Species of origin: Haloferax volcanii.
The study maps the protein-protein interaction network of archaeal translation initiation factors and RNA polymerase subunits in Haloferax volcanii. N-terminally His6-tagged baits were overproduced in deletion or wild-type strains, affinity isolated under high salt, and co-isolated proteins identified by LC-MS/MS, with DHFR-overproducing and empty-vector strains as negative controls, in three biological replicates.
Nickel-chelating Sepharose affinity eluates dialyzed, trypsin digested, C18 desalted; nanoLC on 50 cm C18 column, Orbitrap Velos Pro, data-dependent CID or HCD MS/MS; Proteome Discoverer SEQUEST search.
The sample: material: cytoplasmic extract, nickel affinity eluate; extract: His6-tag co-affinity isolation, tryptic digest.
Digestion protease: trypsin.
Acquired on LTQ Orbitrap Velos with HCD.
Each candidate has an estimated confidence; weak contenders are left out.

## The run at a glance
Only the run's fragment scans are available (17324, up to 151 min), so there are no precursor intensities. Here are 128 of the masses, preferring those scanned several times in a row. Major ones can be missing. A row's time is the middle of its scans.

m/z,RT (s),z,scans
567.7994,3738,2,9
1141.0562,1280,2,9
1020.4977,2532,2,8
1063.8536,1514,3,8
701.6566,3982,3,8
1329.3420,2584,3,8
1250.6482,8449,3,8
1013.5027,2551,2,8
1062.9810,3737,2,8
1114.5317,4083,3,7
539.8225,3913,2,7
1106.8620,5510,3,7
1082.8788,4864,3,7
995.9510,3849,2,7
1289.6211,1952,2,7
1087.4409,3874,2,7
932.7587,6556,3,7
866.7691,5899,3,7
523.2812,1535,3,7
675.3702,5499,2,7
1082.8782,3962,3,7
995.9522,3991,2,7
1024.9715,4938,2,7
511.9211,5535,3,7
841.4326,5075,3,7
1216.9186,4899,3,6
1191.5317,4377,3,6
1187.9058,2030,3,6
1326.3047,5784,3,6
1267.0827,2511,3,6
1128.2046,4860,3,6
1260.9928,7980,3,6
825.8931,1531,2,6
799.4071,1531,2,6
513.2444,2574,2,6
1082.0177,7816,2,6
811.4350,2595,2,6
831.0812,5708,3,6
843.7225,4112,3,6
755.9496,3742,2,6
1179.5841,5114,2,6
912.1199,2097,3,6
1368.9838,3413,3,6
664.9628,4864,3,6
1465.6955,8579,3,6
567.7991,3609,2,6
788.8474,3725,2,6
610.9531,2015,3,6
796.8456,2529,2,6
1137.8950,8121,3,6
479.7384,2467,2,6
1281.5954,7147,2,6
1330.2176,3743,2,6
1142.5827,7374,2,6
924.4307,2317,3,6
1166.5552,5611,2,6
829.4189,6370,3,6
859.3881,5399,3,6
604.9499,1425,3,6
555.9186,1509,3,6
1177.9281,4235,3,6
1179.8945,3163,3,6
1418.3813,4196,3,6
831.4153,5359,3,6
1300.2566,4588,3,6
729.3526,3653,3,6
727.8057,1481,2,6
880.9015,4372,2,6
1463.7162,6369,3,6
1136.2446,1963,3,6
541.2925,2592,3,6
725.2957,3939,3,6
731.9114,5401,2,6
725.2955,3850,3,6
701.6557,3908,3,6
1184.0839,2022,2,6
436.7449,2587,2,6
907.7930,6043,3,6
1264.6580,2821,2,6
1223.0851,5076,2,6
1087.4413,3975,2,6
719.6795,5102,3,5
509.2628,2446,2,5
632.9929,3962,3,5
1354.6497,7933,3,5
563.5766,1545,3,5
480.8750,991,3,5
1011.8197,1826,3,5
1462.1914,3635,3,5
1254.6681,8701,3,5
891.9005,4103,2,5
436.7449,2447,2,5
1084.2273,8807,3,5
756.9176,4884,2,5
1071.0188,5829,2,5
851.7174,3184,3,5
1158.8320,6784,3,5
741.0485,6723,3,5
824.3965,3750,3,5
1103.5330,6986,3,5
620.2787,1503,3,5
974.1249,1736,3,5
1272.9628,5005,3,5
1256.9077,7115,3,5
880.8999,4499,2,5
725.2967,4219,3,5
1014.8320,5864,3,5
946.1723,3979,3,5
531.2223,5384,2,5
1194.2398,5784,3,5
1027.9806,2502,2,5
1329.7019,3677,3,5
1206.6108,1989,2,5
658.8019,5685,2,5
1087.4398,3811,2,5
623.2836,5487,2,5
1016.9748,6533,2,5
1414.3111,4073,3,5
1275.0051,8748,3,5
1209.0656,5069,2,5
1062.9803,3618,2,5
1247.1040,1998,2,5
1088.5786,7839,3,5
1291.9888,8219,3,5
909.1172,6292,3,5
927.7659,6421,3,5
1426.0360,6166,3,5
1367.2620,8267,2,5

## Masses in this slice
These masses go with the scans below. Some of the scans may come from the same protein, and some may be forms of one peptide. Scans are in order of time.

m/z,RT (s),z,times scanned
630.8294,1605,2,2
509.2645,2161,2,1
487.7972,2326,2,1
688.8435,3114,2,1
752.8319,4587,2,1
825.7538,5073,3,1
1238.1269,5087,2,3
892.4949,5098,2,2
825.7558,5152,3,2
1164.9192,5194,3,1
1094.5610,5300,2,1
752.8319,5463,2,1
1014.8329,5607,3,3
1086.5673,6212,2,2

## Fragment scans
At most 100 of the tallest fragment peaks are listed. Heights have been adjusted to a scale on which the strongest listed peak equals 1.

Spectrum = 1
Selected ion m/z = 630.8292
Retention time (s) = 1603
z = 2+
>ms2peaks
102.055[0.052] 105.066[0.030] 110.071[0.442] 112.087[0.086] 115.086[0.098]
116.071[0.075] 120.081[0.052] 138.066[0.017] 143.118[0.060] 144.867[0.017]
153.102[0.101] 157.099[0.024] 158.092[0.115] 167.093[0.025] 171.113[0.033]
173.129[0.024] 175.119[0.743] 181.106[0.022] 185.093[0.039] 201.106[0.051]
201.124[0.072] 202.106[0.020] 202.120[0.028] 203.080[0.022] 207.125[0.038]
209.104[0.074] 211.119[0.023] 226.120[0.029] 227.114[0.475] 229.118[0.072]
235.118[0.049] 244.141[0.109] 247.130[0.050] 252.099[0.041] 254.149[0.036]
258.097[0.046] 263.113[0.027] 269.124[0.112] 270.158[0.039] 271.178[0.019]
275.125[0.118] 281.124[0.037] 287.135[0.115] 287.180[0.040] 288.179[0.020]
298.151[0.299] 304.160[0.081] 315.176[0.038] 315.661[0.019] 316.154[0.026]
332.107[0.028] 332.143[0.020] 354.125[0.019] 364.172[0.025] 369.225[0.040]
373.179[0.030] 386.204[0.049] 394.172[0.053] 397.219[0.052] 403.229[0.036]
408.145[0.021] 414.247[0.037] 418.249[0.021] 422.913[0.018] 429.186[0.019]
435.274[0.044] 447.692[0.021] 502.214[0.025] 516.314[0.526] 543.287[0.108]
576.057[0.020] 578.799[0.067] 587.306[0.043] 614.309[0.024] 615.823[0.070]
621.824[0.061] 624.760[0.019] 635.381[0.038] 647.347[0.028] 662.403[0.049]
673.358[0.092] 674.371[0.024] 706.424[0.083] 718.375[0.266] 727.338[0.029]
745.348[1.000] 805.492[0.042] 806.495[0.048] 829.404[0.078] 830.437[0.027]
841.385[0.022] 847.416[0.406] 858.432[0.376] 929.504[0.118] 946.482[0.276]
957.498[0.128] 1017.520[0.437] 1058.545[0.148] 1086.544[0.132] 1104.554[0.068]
Fragment assignments: imm E (102.055) | imm R-NH3 (112.087) | internal AV-CO (143.118) | y1-NH3 (158.092) | internal AV (171.113) | y1 (175.119) | internal VE-CO (201.124) | b2-NH3 (227.114) | internal VE (229.118) | b2 (244.141) | y2-NH3 (287.135) | a3 (287.180) | b3-NH3 (298.151) | y2 (304.160) | b3 (315.176) | b6²⁺ (315.661) | internal ESD (332.107) | b7-H2O²⁺ (364.172) | b7²⁺ (373.179) | y3-NH3 (386.204) | b4-NH3 (397.219) | y3 (403.229) | b4 (414.247) | y4 (516.314) | b5 (543.287) | y10-NH3²⁺ (578.799) | y5-NH3 (614.309) | p-H2O²⁺ (621.824) | y6 (718.375) | b7-H2O (727.338) | b7 (745.348) | y7-H2O (829.404) | a8 (830.437) | y7 (847.416) | b8 (858.432) | a9 (929.504) | y8 (946.482) | b9 (957.498) | y9 (1017.520) | a10 (1058.545) | b10 (1086.544)
Peptide candidates:
* SRAVESDLVER, 99%

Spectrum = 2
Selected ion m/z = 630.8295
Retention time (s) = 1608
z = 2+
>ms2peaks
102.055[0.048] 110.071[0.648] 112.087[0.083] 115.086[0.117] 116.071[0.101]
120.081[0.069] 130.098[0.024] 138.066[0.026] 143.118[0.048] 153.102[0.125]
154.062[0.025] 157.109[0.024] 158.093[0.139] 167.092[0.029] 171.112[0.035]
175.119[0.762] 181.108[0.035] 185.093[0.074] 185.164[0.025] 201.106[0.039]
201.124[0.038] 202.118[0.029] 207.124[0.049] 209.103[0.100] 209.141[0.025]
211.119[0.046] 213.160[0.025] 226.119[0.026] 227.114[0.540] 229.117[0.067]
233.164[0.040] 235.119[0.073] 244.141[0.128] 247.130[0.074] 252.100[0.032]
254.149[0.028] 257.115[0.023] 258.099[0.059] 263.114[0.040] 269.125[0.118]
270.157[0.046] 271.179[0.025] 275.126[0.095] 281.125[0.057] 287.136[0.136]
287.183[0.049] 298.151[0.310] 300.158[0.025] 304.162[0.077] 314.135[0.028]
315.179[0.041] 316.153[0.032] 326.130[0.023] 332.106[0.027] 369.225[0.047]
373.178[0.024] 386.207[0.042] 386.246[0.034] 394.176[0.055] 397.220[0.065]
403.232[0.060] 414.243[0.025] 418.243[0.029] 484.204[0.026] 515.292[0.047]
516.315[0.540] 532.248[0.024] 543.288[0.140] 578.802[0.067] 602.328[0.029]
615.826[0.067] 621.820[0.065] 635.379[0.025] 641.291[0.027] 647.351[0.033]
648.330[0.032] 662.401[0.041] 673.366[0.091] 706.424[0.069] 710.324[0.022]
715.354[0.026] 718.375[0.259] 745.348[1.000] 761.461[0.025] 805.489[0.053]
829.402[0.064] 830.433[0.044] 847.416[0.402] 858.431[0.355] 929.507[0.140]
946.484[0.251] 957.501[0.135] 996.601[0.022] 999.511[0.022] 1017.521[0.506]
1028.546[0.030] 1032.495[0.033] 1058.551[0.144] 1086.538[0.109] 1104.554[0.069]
Same precursor as scan 1 and at about the same time. Recurring here: scan 1's y1, y2, y3, y4, y6, y7, y8 and y9.
Fragment assignments: imm E (102.055) | imm R-NH3 (112.087) | internal AV-CO (143.118) | y1-H2O (157.109) | y1-NH3 (158.093) | internal AV (171.112) | y1 (175.119) | internal LV-CO (185.164) | internal VE-CO (201.124) | internal LV (213.160) | b2-NH3 (227.114) | internal VE (229.117) | b2 (244.141) | y2-NH3 (287.136) | a3 (287.183) | b3-NH3 (298.151) | internal AVE (300.158) | y2 (304.162) | b3 (315.179) | internal VES (316.153) | b7²⁺ (373.178) | y3-NH3 (386.207) | b4-NH3 (397.220) | y3 (403.232) | b4 (414.243) | a5 (515.292) | y4 (516.315) | b5 (543.288) | y10-NH3²⁺ (578.802) | p-H2O²⁺ (621.820) | y6 (718.375) | b7 (745.348) | y7-H2O (829.402) | a8 (830.433) | y7 (847.416) | b8 (858.431) | a9 (929.507) | y8 (946.484) | b9 (957.501) | y9-H2O (999.511) | y9 (1017.521) | a10 (1058.551) | b10 (1086.538)
Peptide candidates:
* SRAVESDLVER, 99%

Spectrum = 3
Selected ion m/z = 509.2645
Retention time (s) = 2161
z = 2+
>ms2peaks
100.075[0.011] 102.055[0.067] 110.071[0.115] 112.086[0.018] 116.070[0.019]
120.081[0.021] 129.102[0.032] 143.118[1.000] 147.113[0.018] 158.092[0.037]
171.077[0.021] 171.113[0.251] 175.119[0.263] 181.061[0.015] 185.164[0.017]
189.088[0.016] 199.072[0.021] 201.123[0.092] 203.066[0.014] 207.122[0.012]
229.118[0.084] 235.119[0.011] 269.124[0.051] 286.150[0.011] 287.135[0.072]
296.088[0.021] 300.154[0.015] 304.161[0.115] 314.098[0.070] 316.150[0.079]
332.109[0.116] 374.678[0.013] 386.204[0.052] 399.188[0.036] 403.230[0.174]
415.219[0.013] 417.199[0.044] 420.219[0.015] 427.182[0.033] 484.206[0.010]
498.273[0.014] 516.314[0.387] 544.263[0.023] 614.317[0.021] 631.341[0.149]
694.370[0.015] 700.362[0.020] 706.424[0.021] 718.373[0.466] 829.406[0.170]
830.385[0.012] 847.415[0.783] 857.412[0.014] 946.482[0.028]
Compared with scan 1, this peptide measures about 243.13 Da lighter. Recurring here: scan 1's y1, y2, y3, y4, y6, y7 and y8. Shifted by that mass: that scan's b4 to 171.113 (b2 here), b5 to 300.154 (b3 here).
Fragment assignments: imm E (102.055) | imm R-NH3 (112.086) | a2 (143.118) | y1-NH3 (158.092) | b2 (171.113) | y1 (175.119) | internal VE-CO (201.123) | internal SD (203.066) | internal VE (229.118) | y2-H2O (286.150) | y2-NH3 (287.135) | b3 (300.154) | y2 (304.161) | internal ESD-H2O (314.098) | internal VES (316.150) | internal ESD (332.109) | y3-NH3 (386.204) | y3 (403.230) | internal SDLV (415.219) | b5-H2O (484.206) | y4 (516.314) | y5-NH3 (614.317) | y5 (631.341) | y6-H2O (700.362) | y6 (718.373) | y7-H2O (829.406) | y7-NH3 (830.385) | y7 (847.415) | y8 (946.482)
Peptide candidates:
* AVESDLVER, 99%

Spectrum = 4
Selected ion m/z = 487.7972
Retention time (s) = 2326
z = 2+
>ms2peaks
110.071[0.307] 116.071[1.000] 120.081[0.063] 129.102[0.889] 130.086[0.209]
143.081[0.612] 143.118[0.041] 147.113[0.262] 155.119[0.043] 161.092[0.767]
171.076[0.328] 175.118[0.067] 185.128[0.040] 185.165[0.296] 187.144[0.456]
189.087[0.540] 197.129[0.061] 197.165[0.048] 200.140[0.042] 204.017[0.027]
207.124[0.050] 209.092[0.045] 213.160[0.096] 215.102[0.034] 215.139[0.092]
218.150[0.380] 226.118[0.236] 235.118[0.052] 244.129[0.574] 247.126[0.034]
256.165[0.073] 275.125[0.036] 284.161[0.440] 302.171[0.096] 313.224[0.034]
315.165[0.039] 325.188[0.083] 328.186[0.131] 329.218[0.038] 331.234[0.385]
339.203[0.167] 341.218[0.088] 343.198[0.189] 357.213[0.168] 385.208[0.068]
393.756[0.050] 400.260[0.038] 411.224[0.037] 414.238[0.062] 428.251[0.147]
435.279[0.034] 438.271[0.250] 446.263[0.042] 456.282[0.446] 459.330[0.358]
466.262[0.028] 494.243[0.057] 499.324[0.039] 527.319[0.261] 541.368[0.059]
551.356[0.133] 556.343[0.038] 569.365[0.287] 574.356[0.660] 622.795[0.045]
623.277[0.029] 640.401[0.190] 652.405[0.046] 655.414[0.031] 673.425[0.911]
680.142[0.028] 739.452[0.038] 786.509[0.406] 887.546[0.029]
Fragment assignments: y1-H2O (129.102) | y1-NH3 (130.086) | y1 (147.113) | a2 (161.092) | b2-H2O (171.076) | internal LA (185.128) | internal LV-CO (185.165) | internal TL-CO (187.144) | b2 (189.087) | internal TL-H2O (197.129) | y2-H2O (200.140) | internal LV (213.160) | internal VD (215.102) | internal TL (215.139) | y2 (218.150) | internal DK (244.129) | b3-H2O (284.161) | b3 (302.171) | y3-H2O (313.224) | internal LVD (328.186) | y3 (331.234) | internal VDK (343.198) | internal DKL (357.213) | y7²⁺ (393.756) | internal DKLA (428.251) | y8-H2O²⁺ (435.279) | internal LVDK (456.282) | y4 (459.330) | y5-H2O (556.343) | y5 (574.356) | y6-H2O (655.414) | y6 (673.425) | y7 (786.509)
Peptide candidates:
* STLVDKLAK, 99%

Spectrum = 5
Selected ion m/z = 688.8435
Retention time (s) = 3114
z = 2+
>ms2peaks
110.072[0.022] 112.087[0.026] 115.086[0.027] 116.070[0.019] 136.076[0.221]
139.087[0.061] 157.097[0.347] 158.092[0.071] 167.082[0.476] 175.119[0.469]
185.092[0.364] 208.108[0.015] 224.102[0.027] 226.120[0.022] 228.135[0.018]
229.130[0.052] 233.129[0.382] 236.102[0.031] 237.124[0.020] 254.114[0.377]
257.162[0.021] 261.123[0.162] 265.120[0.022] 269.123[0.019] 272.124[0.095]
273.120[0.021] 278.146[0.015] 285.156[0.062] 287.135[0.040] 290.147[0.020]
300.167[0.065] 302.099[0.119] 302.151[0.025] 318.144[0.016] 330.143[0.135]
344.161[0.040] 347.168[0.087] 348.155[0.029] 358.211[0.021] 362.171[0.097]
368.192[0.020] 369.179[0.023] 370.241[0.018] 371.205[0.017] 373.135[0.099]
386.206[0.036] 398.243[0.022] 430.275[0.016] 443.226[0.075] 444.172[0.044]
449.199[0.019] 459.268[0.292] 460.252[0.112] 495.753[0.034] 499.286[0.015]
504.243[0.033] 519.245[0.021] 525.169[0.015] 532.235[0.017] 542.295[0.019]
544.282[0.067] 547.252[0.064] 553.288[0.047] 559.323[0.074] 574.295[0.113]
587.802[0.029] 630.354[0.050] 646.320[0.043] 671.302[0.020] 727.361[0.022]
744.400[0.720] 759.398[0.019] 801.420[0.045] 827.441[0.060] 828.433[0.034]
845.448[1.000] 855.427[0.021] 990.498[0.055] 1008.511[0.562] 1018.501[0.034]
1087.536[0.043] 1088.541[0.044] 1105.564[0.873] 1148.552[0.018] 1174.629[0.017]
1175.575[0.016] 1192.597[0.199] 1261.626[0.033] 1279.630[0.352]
Fragment assignments: imm R-NH3 (112.087) | imm Y (136.076) | a2 (157.097) | y1-NH3 (158.092) | b2-H2O (167.082) | y1 (175.119) | b2 (185.092) | internal GAV (228.135) | internal PY-CO (233.129) | internal YT-CO (237.124) | b3-H2O (254.114) | internal PY (261.123) | internal YT (265.120) | b3 (272.124) | y2-NH3 (273.120) | internal GGAV (285.156) | internal TGGA (287.135) | y2 (290.147) | y3-NH3 (330.143) | internal PYT-H2O (344.161) | y3 (347.168) | internal SPY (348.155) | internal PYT (362.171) | b4 (369.179) | y4-NH3 (443.226) | y4 (460.252) | y10-H2O²⁺ (495.753) | a5 (504.243) | b5 (532.235) | y5-NH3 (542.295) | y11-H2O²⁺ (544.282) | internal PYTGGA (547.252) | y11²⁺ (553.288) | y5 (559.323) | y12-H2O²⁺ (587.802) | y6 (630.354) | y8 (744.400) | y9-H2O (827.441) | y9 (845.448) | y10-H2O (990.498) | y10 (1008.511) | b12 (1087.536) | y11-NH3 (1088.541) | y11 (1105.564) | y12-NH3 (1175.575) | y12 (1192.597) | y13-H2O (1261.626) | y13 (1279.630)
Peptide candidates:
* PSSPYTGGAVLGDR, 99%

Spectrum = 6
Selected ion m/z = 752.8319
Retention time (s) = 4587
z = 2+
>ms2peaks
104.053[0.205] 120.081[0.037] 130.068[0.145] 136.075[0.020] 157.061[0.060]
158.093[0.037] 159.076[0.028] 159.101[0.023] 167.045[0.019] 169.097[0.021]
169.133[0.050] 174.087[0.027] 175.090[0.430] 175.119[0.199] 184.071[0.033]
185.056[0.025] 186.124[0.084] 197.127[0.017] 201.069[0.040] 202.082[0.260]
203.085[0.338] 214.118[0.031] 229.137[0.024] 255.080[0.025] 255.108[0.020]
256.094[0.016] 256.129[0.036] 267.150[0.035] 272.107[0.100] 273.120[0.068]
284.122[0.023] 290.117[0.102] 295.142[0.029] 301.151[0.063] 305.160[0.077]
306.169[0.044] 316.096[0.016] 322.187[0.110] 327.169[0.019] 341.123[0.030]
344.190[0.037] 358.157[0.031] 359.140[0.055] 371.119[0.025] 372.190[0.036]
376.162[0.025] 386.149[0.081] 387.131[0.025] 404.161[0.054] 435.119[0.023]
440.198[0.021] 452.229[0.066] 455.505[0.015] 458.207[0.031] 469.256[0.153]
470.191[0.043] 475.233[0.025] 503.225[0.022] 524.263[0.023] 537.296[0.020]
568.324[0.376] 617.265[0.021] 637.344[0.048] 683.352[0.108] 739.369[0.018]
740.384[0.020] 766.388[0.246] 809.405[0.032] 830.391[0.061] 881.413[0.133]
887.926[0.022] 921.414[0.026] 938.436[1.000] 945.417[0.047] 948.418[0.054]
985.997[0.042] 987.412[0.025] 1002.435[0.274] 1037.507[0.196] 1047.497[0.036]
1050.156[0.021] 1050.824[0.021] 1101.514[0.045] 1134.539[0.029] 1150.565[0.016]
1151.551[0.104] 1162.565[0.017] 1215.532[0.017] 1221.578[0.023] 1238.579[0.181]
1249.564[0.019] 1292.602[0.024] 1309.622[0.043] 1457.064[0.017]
Fragment assignments: imm M (104.053) | imm F (120.081) | y1-NH3 (158.093) | internal AS (159.076) | internal SN-CO (174.087) | a2 (175.090) | y1 (175.119) | internal SN-H2O (184.071) | internal NV-CO (186.124) | internal SN (202.082) | b2 (203.085) | internal NV (214.118) | internal ASN-H2O (255.108) | internal FF-CO (267.150) | b3-H2O (272.107) | internal ASN (273.120) | b3 (290.117) | internal FF (295.142) | internal SNV (301.151) | y2-NH3 (305.160) | y2 (322.187) | internal ASNV (372.190) | a4 (376.162) | b4-H2O (386.149) | b4-NH3 (387.131) | b4 (404.161) | internal GDM(ox)D (435.119) | y3-NH3 (452.229) | y3 (469.256) | a5 (475.233) | b5 (503.225) | y4 (568.324) | y5 (683.352) | y6-CH4SO (766.388) | y6 (830.391) | y7-CH4SO (881.413) | y8-CH4SO (938.436) | y7 (945.417) | y8 (1002.435) | y9-CH4SO (1037.507) | y9 (1101.514) | y10-CH4SO (1151.551) | y11-CH4SO (1238.579) | y12-CH4SO (1309.622)
Peptide candidates:
* MASNVGDM(ox)DVFFR, 99%

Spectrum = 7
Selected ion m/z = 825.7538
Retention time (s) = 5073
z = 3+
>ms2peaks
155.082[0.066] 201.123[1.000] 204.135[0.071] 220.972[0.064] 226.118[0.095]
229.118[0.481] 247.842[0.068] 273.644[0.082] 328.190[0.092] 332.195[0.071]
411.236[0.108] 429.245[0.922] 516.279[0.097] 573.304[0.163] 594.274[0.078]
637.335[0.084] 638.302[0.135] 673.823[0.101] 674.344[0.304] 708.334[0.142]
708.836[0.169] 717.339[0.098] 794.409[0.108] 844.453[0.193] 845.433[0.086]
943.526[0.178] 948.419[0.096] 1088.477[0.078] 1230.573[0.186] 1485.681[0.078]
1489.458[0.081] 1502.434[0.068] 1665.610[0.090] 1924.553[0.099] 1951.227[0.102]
Fragment assignments: internal PG (155.082) | a2 (201.123) | y2 (204.135) | internal PGA (226.118) | b2 (229.118) | b3 (328.190) | y4 (332.195) | y5 (429.245) | y6 (516.279) | y7 (573.304) | b12²⁺ (638.302) | b13²⁺ (673.823) | y8 (674.344) | b14-H2O²⁺ (708.334) | b14-H2O²⁺+i (708.836) | b14²⁺ (717.339) | b7 (794.409) | y10 (844.453) | y11 (943.526)
Peptide candidates:
* DIVSELHAHTGDASVVGITGSPGAGK, 99%

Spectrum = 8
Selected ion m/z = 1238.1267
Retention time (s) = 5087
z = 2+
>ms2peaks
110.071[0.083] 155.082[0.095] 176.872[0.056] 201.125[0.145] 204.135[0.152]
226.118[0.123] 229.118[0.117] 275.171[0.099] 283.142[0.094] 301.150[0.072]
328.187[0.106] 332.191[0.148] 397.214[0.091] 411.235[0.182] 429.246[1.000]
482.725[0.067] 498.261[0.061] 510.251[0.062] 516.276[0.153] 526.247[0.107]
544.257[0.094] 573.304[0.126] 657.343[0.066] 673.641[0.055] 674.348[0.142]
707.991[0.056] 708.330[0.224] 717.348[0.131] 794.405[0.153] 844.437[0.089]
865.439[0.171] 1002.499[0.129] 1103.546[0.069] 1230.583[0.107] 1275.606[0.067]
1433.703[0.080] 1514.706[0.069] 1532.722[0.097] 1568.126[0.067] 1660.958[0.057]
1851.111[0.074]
Same neutral mass as scan 7, at another charge and at about the same time. Shared peaks include scan 7's b14²⁺, y2, y4, y5, y6, y7, y8 and y10.
Fragment assignments: imm H (110.071) | internal PG (155.082) | a2 (201.125) | y2 (204.135) | internal PGA (226.118) | b2 (229.118) | y3 (275.171) | internal PGAG (283.142) | b3 (328.187) | y4 (332.191) | b4-H2O (397.214) | y5 (429.246) | y6-H2O (498.261) | y6 (516.276) | b5-H2O (526.247) | b5 (544.257) | y7 (573.304) | b6 (657.343) | y8 (674.348) | b14-H2O²⁺ (708.330) | b14²⁺ (717.348) | b7 (794.405) | y10 (844.437) | b8 (865.439) | b9 (1002.499) | b10 (1103.546) | b12 (1275.606) | b15-H2O (1514.706) | b15 (1532.722)
Peptide candidates:
* DIVSELHAHTGDASVVGITGSPGAGK, 99%

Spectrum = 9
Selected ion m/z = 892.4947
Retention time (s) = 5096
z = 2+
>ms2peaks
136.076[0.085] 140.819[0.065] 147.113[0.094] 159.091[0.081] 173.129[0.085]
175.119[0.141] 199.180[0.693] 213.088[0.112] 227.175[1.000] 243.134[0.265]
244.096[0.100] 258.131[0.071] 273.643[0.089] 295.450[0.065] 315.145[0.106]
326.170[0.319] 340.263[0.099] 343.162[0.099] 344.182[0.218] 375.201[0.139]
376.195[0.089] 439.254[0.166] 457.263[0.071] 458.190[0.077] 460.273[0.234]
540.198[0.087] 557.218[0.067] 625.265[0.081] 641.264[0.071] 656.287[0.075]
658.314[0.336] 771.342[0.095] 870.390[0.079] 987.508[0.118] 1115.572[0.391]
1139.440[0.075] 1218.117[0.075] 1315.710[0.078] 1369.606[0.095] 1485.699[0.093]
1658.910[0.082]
Fragment assignments: y1 (147.113) | a2 (199.180) | b2 (227.175) | internal IE (243.134) | internal IET-H2O (326.170) | b3 (340.263) | internal NEV (343.162) | internal IET (344.182) | internal IIET (457.263) | internal NEVD (458.190) | y4 (460.273) | y9 (987.508) | y11 (1115.572) | y13 (1315.710)
Peptide candidates:
* IIIETVGAGQNEVDVVK, 90%

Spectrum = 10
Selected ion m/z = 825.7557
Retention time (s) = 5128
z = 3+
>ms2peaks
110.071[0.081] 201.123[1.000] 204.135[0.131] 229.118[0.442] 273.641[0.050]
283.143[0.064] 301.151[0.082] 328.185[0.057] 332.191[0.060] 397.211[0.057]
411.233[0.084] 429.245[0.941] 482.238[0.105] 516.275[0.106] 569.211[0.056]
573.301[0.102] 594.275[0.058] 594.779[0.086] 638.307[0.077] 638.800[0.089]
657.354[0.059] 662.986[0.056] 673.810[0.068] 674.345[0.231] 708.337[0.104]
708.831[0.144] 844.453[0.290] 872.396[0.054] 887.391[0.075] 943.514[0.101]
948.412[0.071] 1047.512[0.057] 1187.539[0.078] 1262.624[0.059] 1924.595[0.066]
Same precursor as scan 7. The peaks in common include that scan's y2, y4, y5, y6, y7, y8, y10 and y11.
Fragment assignments: imm H (110.071) | a2 (201.123) | y2 (204.135) | b2 (229.118) | b3 (328.185) | y4 (332.191) | b4-H2O (397.211) | y5 (429.245) | y6 (516.275) | y7 (573.301) | b12²⁺ (638.307) | b6 (657.354) | b13²⁺ (673.810) | y8 (674.345) | b14-H2O²⁺ (708.337) | y10 (844.453) | y11 (943.514)
Peptide candidates:
* DIVSELHAHTGDASVVGITGSPGAGK, 99%

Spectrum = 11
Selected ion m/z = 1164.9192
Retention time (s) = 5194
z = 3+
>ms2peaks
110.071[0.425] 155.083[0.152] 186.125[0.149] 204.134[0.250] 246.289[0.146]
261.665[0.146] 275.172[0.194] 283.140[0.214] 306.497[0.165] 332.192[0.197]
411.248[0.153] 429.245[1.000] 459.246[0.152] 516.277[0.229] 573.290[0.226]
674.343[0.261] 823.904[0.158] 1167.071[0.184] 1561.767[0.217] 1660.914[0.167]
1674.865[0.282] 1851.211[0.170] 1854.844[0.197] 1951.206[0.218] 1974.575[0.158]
Relative to scan 10, the neutral mass is about 1017.49 Da heavier. The peaks in common include that scan's y2, y4, y5, y6, y7 and y8.
Fragment assignments: imm H (110.071) | internal PG (155.083) | y2-H2O (186.125) | y2 (204.134) | y3 (275.172) | internal PGAG (283.140) | y4 (332.192) | y5 (429.245) | internal LHAH (459.246) | y6 (516.277) | y7 (573.290) | y8 (674.343) | b14 (1561.767)
Peptide candidates:
* IESQSPGYRDIVSELHAHTGDASVVGITGSPGAGK, 90%

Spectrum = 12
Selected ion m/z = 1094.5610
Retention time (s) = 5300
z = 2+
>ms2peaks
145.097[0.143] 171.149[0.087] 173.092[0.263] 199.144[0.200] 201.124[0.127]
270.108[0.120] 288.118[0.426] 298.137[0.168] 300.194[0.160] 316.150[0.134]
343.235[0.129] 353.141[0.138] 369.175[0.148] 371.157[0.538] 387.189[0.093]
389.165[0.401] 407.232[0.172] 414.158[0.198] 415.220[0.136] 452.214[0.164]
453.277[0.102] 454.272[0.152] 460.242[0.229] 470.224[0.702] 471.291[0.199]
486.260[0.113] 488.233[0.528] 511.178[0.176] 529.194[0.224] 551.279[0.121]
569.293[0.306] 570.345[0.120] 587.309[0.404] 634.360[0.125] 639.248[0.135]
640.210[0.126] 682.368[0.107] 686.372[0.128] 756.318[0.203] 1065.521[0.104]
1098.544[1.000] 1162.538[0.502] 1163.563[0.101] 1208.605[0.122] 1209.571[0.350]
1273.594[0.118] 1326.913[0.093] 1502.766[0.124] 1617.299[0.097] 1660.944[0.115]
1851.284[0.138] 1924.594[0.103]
Fragment assignments: a2 (145.097) | internal VV-CO (171.149) | b2 (173.092) | internal VV (199.144) | internal TV (201.124) | b3-H2O (270.108) | b3 (288.118) | internal DTV-H2O (298.137) | internal TVV (300.194) | internal DTV (316.150) | y3-CH4SO (343.235) | b4-H2O (371.157) | internal ADTV (387.189) | b4 (389.165) | y3 (407.232) | internal DTVV (415.220) | a5 (460.242) | b5-H2O (470.224) | y4-CH4SO (471.291) | b5 (488.233) | b6-H2O (569.293) | b6 (587.309) | y5 (634.360) | b7 (686.372) | y11-CH4SO (1098.544) | y11 (1162.538) | y12-NH3 (1273.594) | y14 (1502.766)
Peptide candidates:
* TADTVVVLVQPGSGDDVQM(ox)LK, 90%

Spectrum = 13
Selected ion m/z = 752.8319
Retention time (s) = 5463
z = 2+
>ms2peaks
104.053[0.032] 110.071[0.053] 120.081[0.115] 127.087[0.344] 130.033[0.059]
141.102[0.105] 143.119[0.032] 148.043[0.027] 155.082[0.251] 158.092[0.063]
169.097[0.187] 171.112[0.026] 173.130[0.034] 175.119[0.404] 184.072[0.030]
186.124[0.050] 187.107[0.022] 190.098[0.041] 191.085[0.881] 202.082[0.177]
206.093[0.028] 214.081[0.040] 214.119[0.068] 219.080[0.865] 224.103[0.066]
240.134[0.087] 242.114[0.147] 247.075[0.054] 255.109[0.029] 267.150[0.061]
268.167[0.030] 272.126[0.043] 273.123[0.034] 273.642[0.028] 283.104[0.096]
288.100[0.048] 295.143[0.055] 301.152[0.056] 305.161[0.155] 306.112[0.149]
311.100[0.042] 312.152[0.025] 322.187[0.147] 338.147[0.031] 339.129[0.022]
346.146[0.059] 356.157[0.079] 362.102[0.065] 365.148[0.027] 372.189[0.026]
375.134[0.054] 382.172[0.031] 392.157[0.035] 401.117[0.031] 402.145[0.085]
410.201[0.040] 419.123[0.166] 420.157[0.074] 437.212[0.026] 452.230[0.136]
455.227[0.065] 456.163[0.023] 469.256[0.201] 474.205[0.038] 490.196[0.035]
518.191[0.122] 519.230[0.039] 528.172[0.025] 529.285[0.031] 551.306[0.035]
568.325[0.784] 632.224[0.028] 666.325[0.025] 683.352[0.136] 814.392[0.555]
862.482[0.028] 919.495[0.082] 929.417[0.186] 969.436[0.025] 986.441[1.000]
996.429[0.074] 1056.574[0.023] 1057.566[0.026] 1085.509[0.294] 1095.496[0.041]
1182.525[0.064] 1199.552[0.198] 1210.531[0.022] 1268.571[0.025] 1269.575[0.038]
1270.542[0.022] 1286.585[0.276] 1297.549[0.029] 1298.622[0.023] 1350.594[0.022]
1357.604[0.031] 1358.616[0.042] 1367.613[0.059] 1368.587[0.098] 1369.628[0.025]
The same precursor as scan 6, but 15 min later. A modification may sit on another residue here, which would move the fragments between the two sites. Recurring here: scan 6's y1, y2, y3, y4 and y5.
Fragment assignments: imm M (104.053) | imm F (120.081) | b2-CH4SO (155.082) | y1-NH3 (158.092) | y1 (175.119) | internal SN-H2O (184.072) | internal NV-CO (186.124) | a2 (191.085) | internal SN (202.082) | internal NV (214.119) | b2 (219.080) | b3-CH4SO (242.114) | internal DM (247.075) | internal FF-CO (267.150) | internal VGD (272.126) | b3-H2O (288.100) | internal FF (295.143) | internal SNV (301.152) | y2-NH3 (305.161) | b3 (306.112) | y2 (322.187) | internal MDV (346.146) | b4-CH4SO (356.157) | internal DMD (362.102) | internal ASNV (372.189) | a4 (392.157) | b4-H2O (402.145) | internal GDMD (419.123) | b4 (420.157) | y3-NH3 (452.230) | b5-CH4SO (455.227) | y3 (469.256) | y4 (568.325) | y5-NH3 (666.325) | y5 (683.352) | y6 (814.392) | y7 (929.417) | y8 (986.441) | y9 (1085.509) | y10-NH3 (1182.525) | y10 (1199.552) | y11-H2O (1268.571) | y11-H2O+i (1269.575) | y11 (1286.585)
Peptide candidates:
* M(ox)ASNVGDMDVFFR, 99%

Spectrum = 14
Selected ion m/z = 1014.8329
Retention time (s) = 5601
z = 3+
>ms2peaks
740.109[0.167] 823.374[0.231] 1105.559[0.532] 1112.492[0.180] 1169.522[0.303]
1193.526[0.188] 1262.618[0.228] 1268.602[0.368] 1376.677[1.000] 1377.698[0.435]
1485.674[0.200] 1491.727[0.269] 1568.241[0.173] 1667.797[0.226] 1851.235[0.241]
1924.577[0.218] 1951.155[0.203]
Fragment assignments: y11 (1105.559) | b9 (1112.492) | b10 (1169.522) | y13-NH3 (1262.618) | b11 (1268.602) | y14 (1376.677) | y15 (1491.727)
Peptide candidates:
* YYRDQGETVGVIAVDPSSPYTGGAVLGDR, 60%

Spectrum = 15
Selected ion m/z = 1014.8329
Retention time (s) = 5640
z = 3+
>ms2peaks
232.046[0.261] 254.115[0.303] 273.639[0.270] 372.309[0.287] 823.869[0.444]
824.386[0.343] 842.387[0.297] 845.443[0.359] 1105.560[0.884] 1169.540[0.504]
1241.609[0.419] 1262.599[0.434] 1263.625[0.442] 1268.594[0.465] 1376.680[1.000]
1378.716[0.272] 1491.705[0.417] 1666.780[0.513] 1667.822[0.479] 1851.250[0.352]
Fragment assignments: y9 (845.443) | y11 (1105.560) | b10 (1169.540) | y13-NH3 (1262.599) | b11 (1268.594) | y14 (1376.680) | y15 (1491.705) | b15 (1666.780)
Peptide candidates:
* YYRDQGETVGVIAVDPSSPYTGGAVLGDR, 60%

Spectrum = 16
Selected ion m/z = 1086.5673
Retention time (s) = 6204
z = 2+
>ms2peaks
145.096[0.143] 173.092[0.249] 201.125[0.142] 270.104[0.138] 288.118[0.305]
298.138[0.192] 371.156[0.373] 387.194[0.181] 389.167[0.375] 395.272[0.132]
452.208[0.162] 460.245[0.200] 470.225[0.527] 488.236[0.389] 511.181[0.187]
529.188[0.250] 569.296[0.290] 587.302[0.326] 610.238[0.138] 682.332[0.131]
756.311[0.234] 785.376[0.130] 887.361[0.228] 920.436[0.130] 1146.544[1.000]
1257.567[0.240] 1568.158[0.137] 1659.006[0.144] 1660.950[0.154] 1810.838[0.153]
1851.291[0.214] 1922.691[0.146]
Relative to scan 12, the neutral mass is about 15.99 Da lighter. The peaks in common include scan 12's b2, b3, b4, b5 and b6. Shifted by that mass: scan 12's y11 to 1146.544.
Fragment assignments: a2 (145.096) | b2 (173.092) | internal TV (201.125) | b3 (288.118) | b4-H2O (371.156) | b4 (389.167) | b5-H2O (470.225) | b5 (488.236) | internal PGSGDD (529.188) | b6-H2O (569.296) | b6 (587.302) | y11 (1146.544) | y12-NH3 (1257.567)
Peptide candidates:
* TADTVVVLVQPGSGDDVQMLK, 90%

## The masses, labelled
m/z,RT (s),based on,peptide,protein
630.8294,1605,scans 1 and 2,SRAVESDLVER,meaB
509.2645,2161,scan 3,AVESDLVER,meaB
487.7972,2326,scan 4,STLVDKLAK,meaB
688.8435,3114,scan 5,PSSPYTGGAVLGDR,meaB
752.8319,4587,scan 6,MASNVGDM(ox)DVFFR,meaB
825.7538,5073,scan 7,DIVSELHAHTGDASVVGITGSPGAGK,meaB
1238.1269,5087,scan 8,DIVSELHAHTGDASVVGITGSPGAGK,meaB
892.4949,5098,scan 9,IIIETVGAGQNEVDVVK,meaB
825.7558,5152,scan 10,DIVSELHAHTGDASVVGITGSPGAGK,meaB
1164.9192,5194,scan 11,IESQSPGYRDIVSELHAHTGDASVVGITGSPGAGK,meaB
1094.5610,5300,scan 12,TADTVVVLVQPGSGDDVQM(ox)LK,meaB
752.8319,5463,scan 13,M(ox)ASNVGDMDVFFR,meaB
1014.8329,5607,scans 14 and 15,YYRDQGETVGVIAVDPSSPYTGGAVLGDR (uncertain),"meaB, if the peptide is right"
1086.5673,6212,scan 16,TADTVVVLVQPGSGDDVQMLK,meaB

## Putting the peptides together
- Scans 1, 2, 3, 4, 5, 6, 7, 8, 9, 10, 11, 12, 13 and 16: 9 peptides of Methylmalonyl Co-A mutase-associated GTPase MeaB (meaB, A0A558G8S4). These scans cover residues 2-12, 28-71, 87-100, 103-115 and 145-182 of its 370 residues. Scans 14 and 15 may belong here too.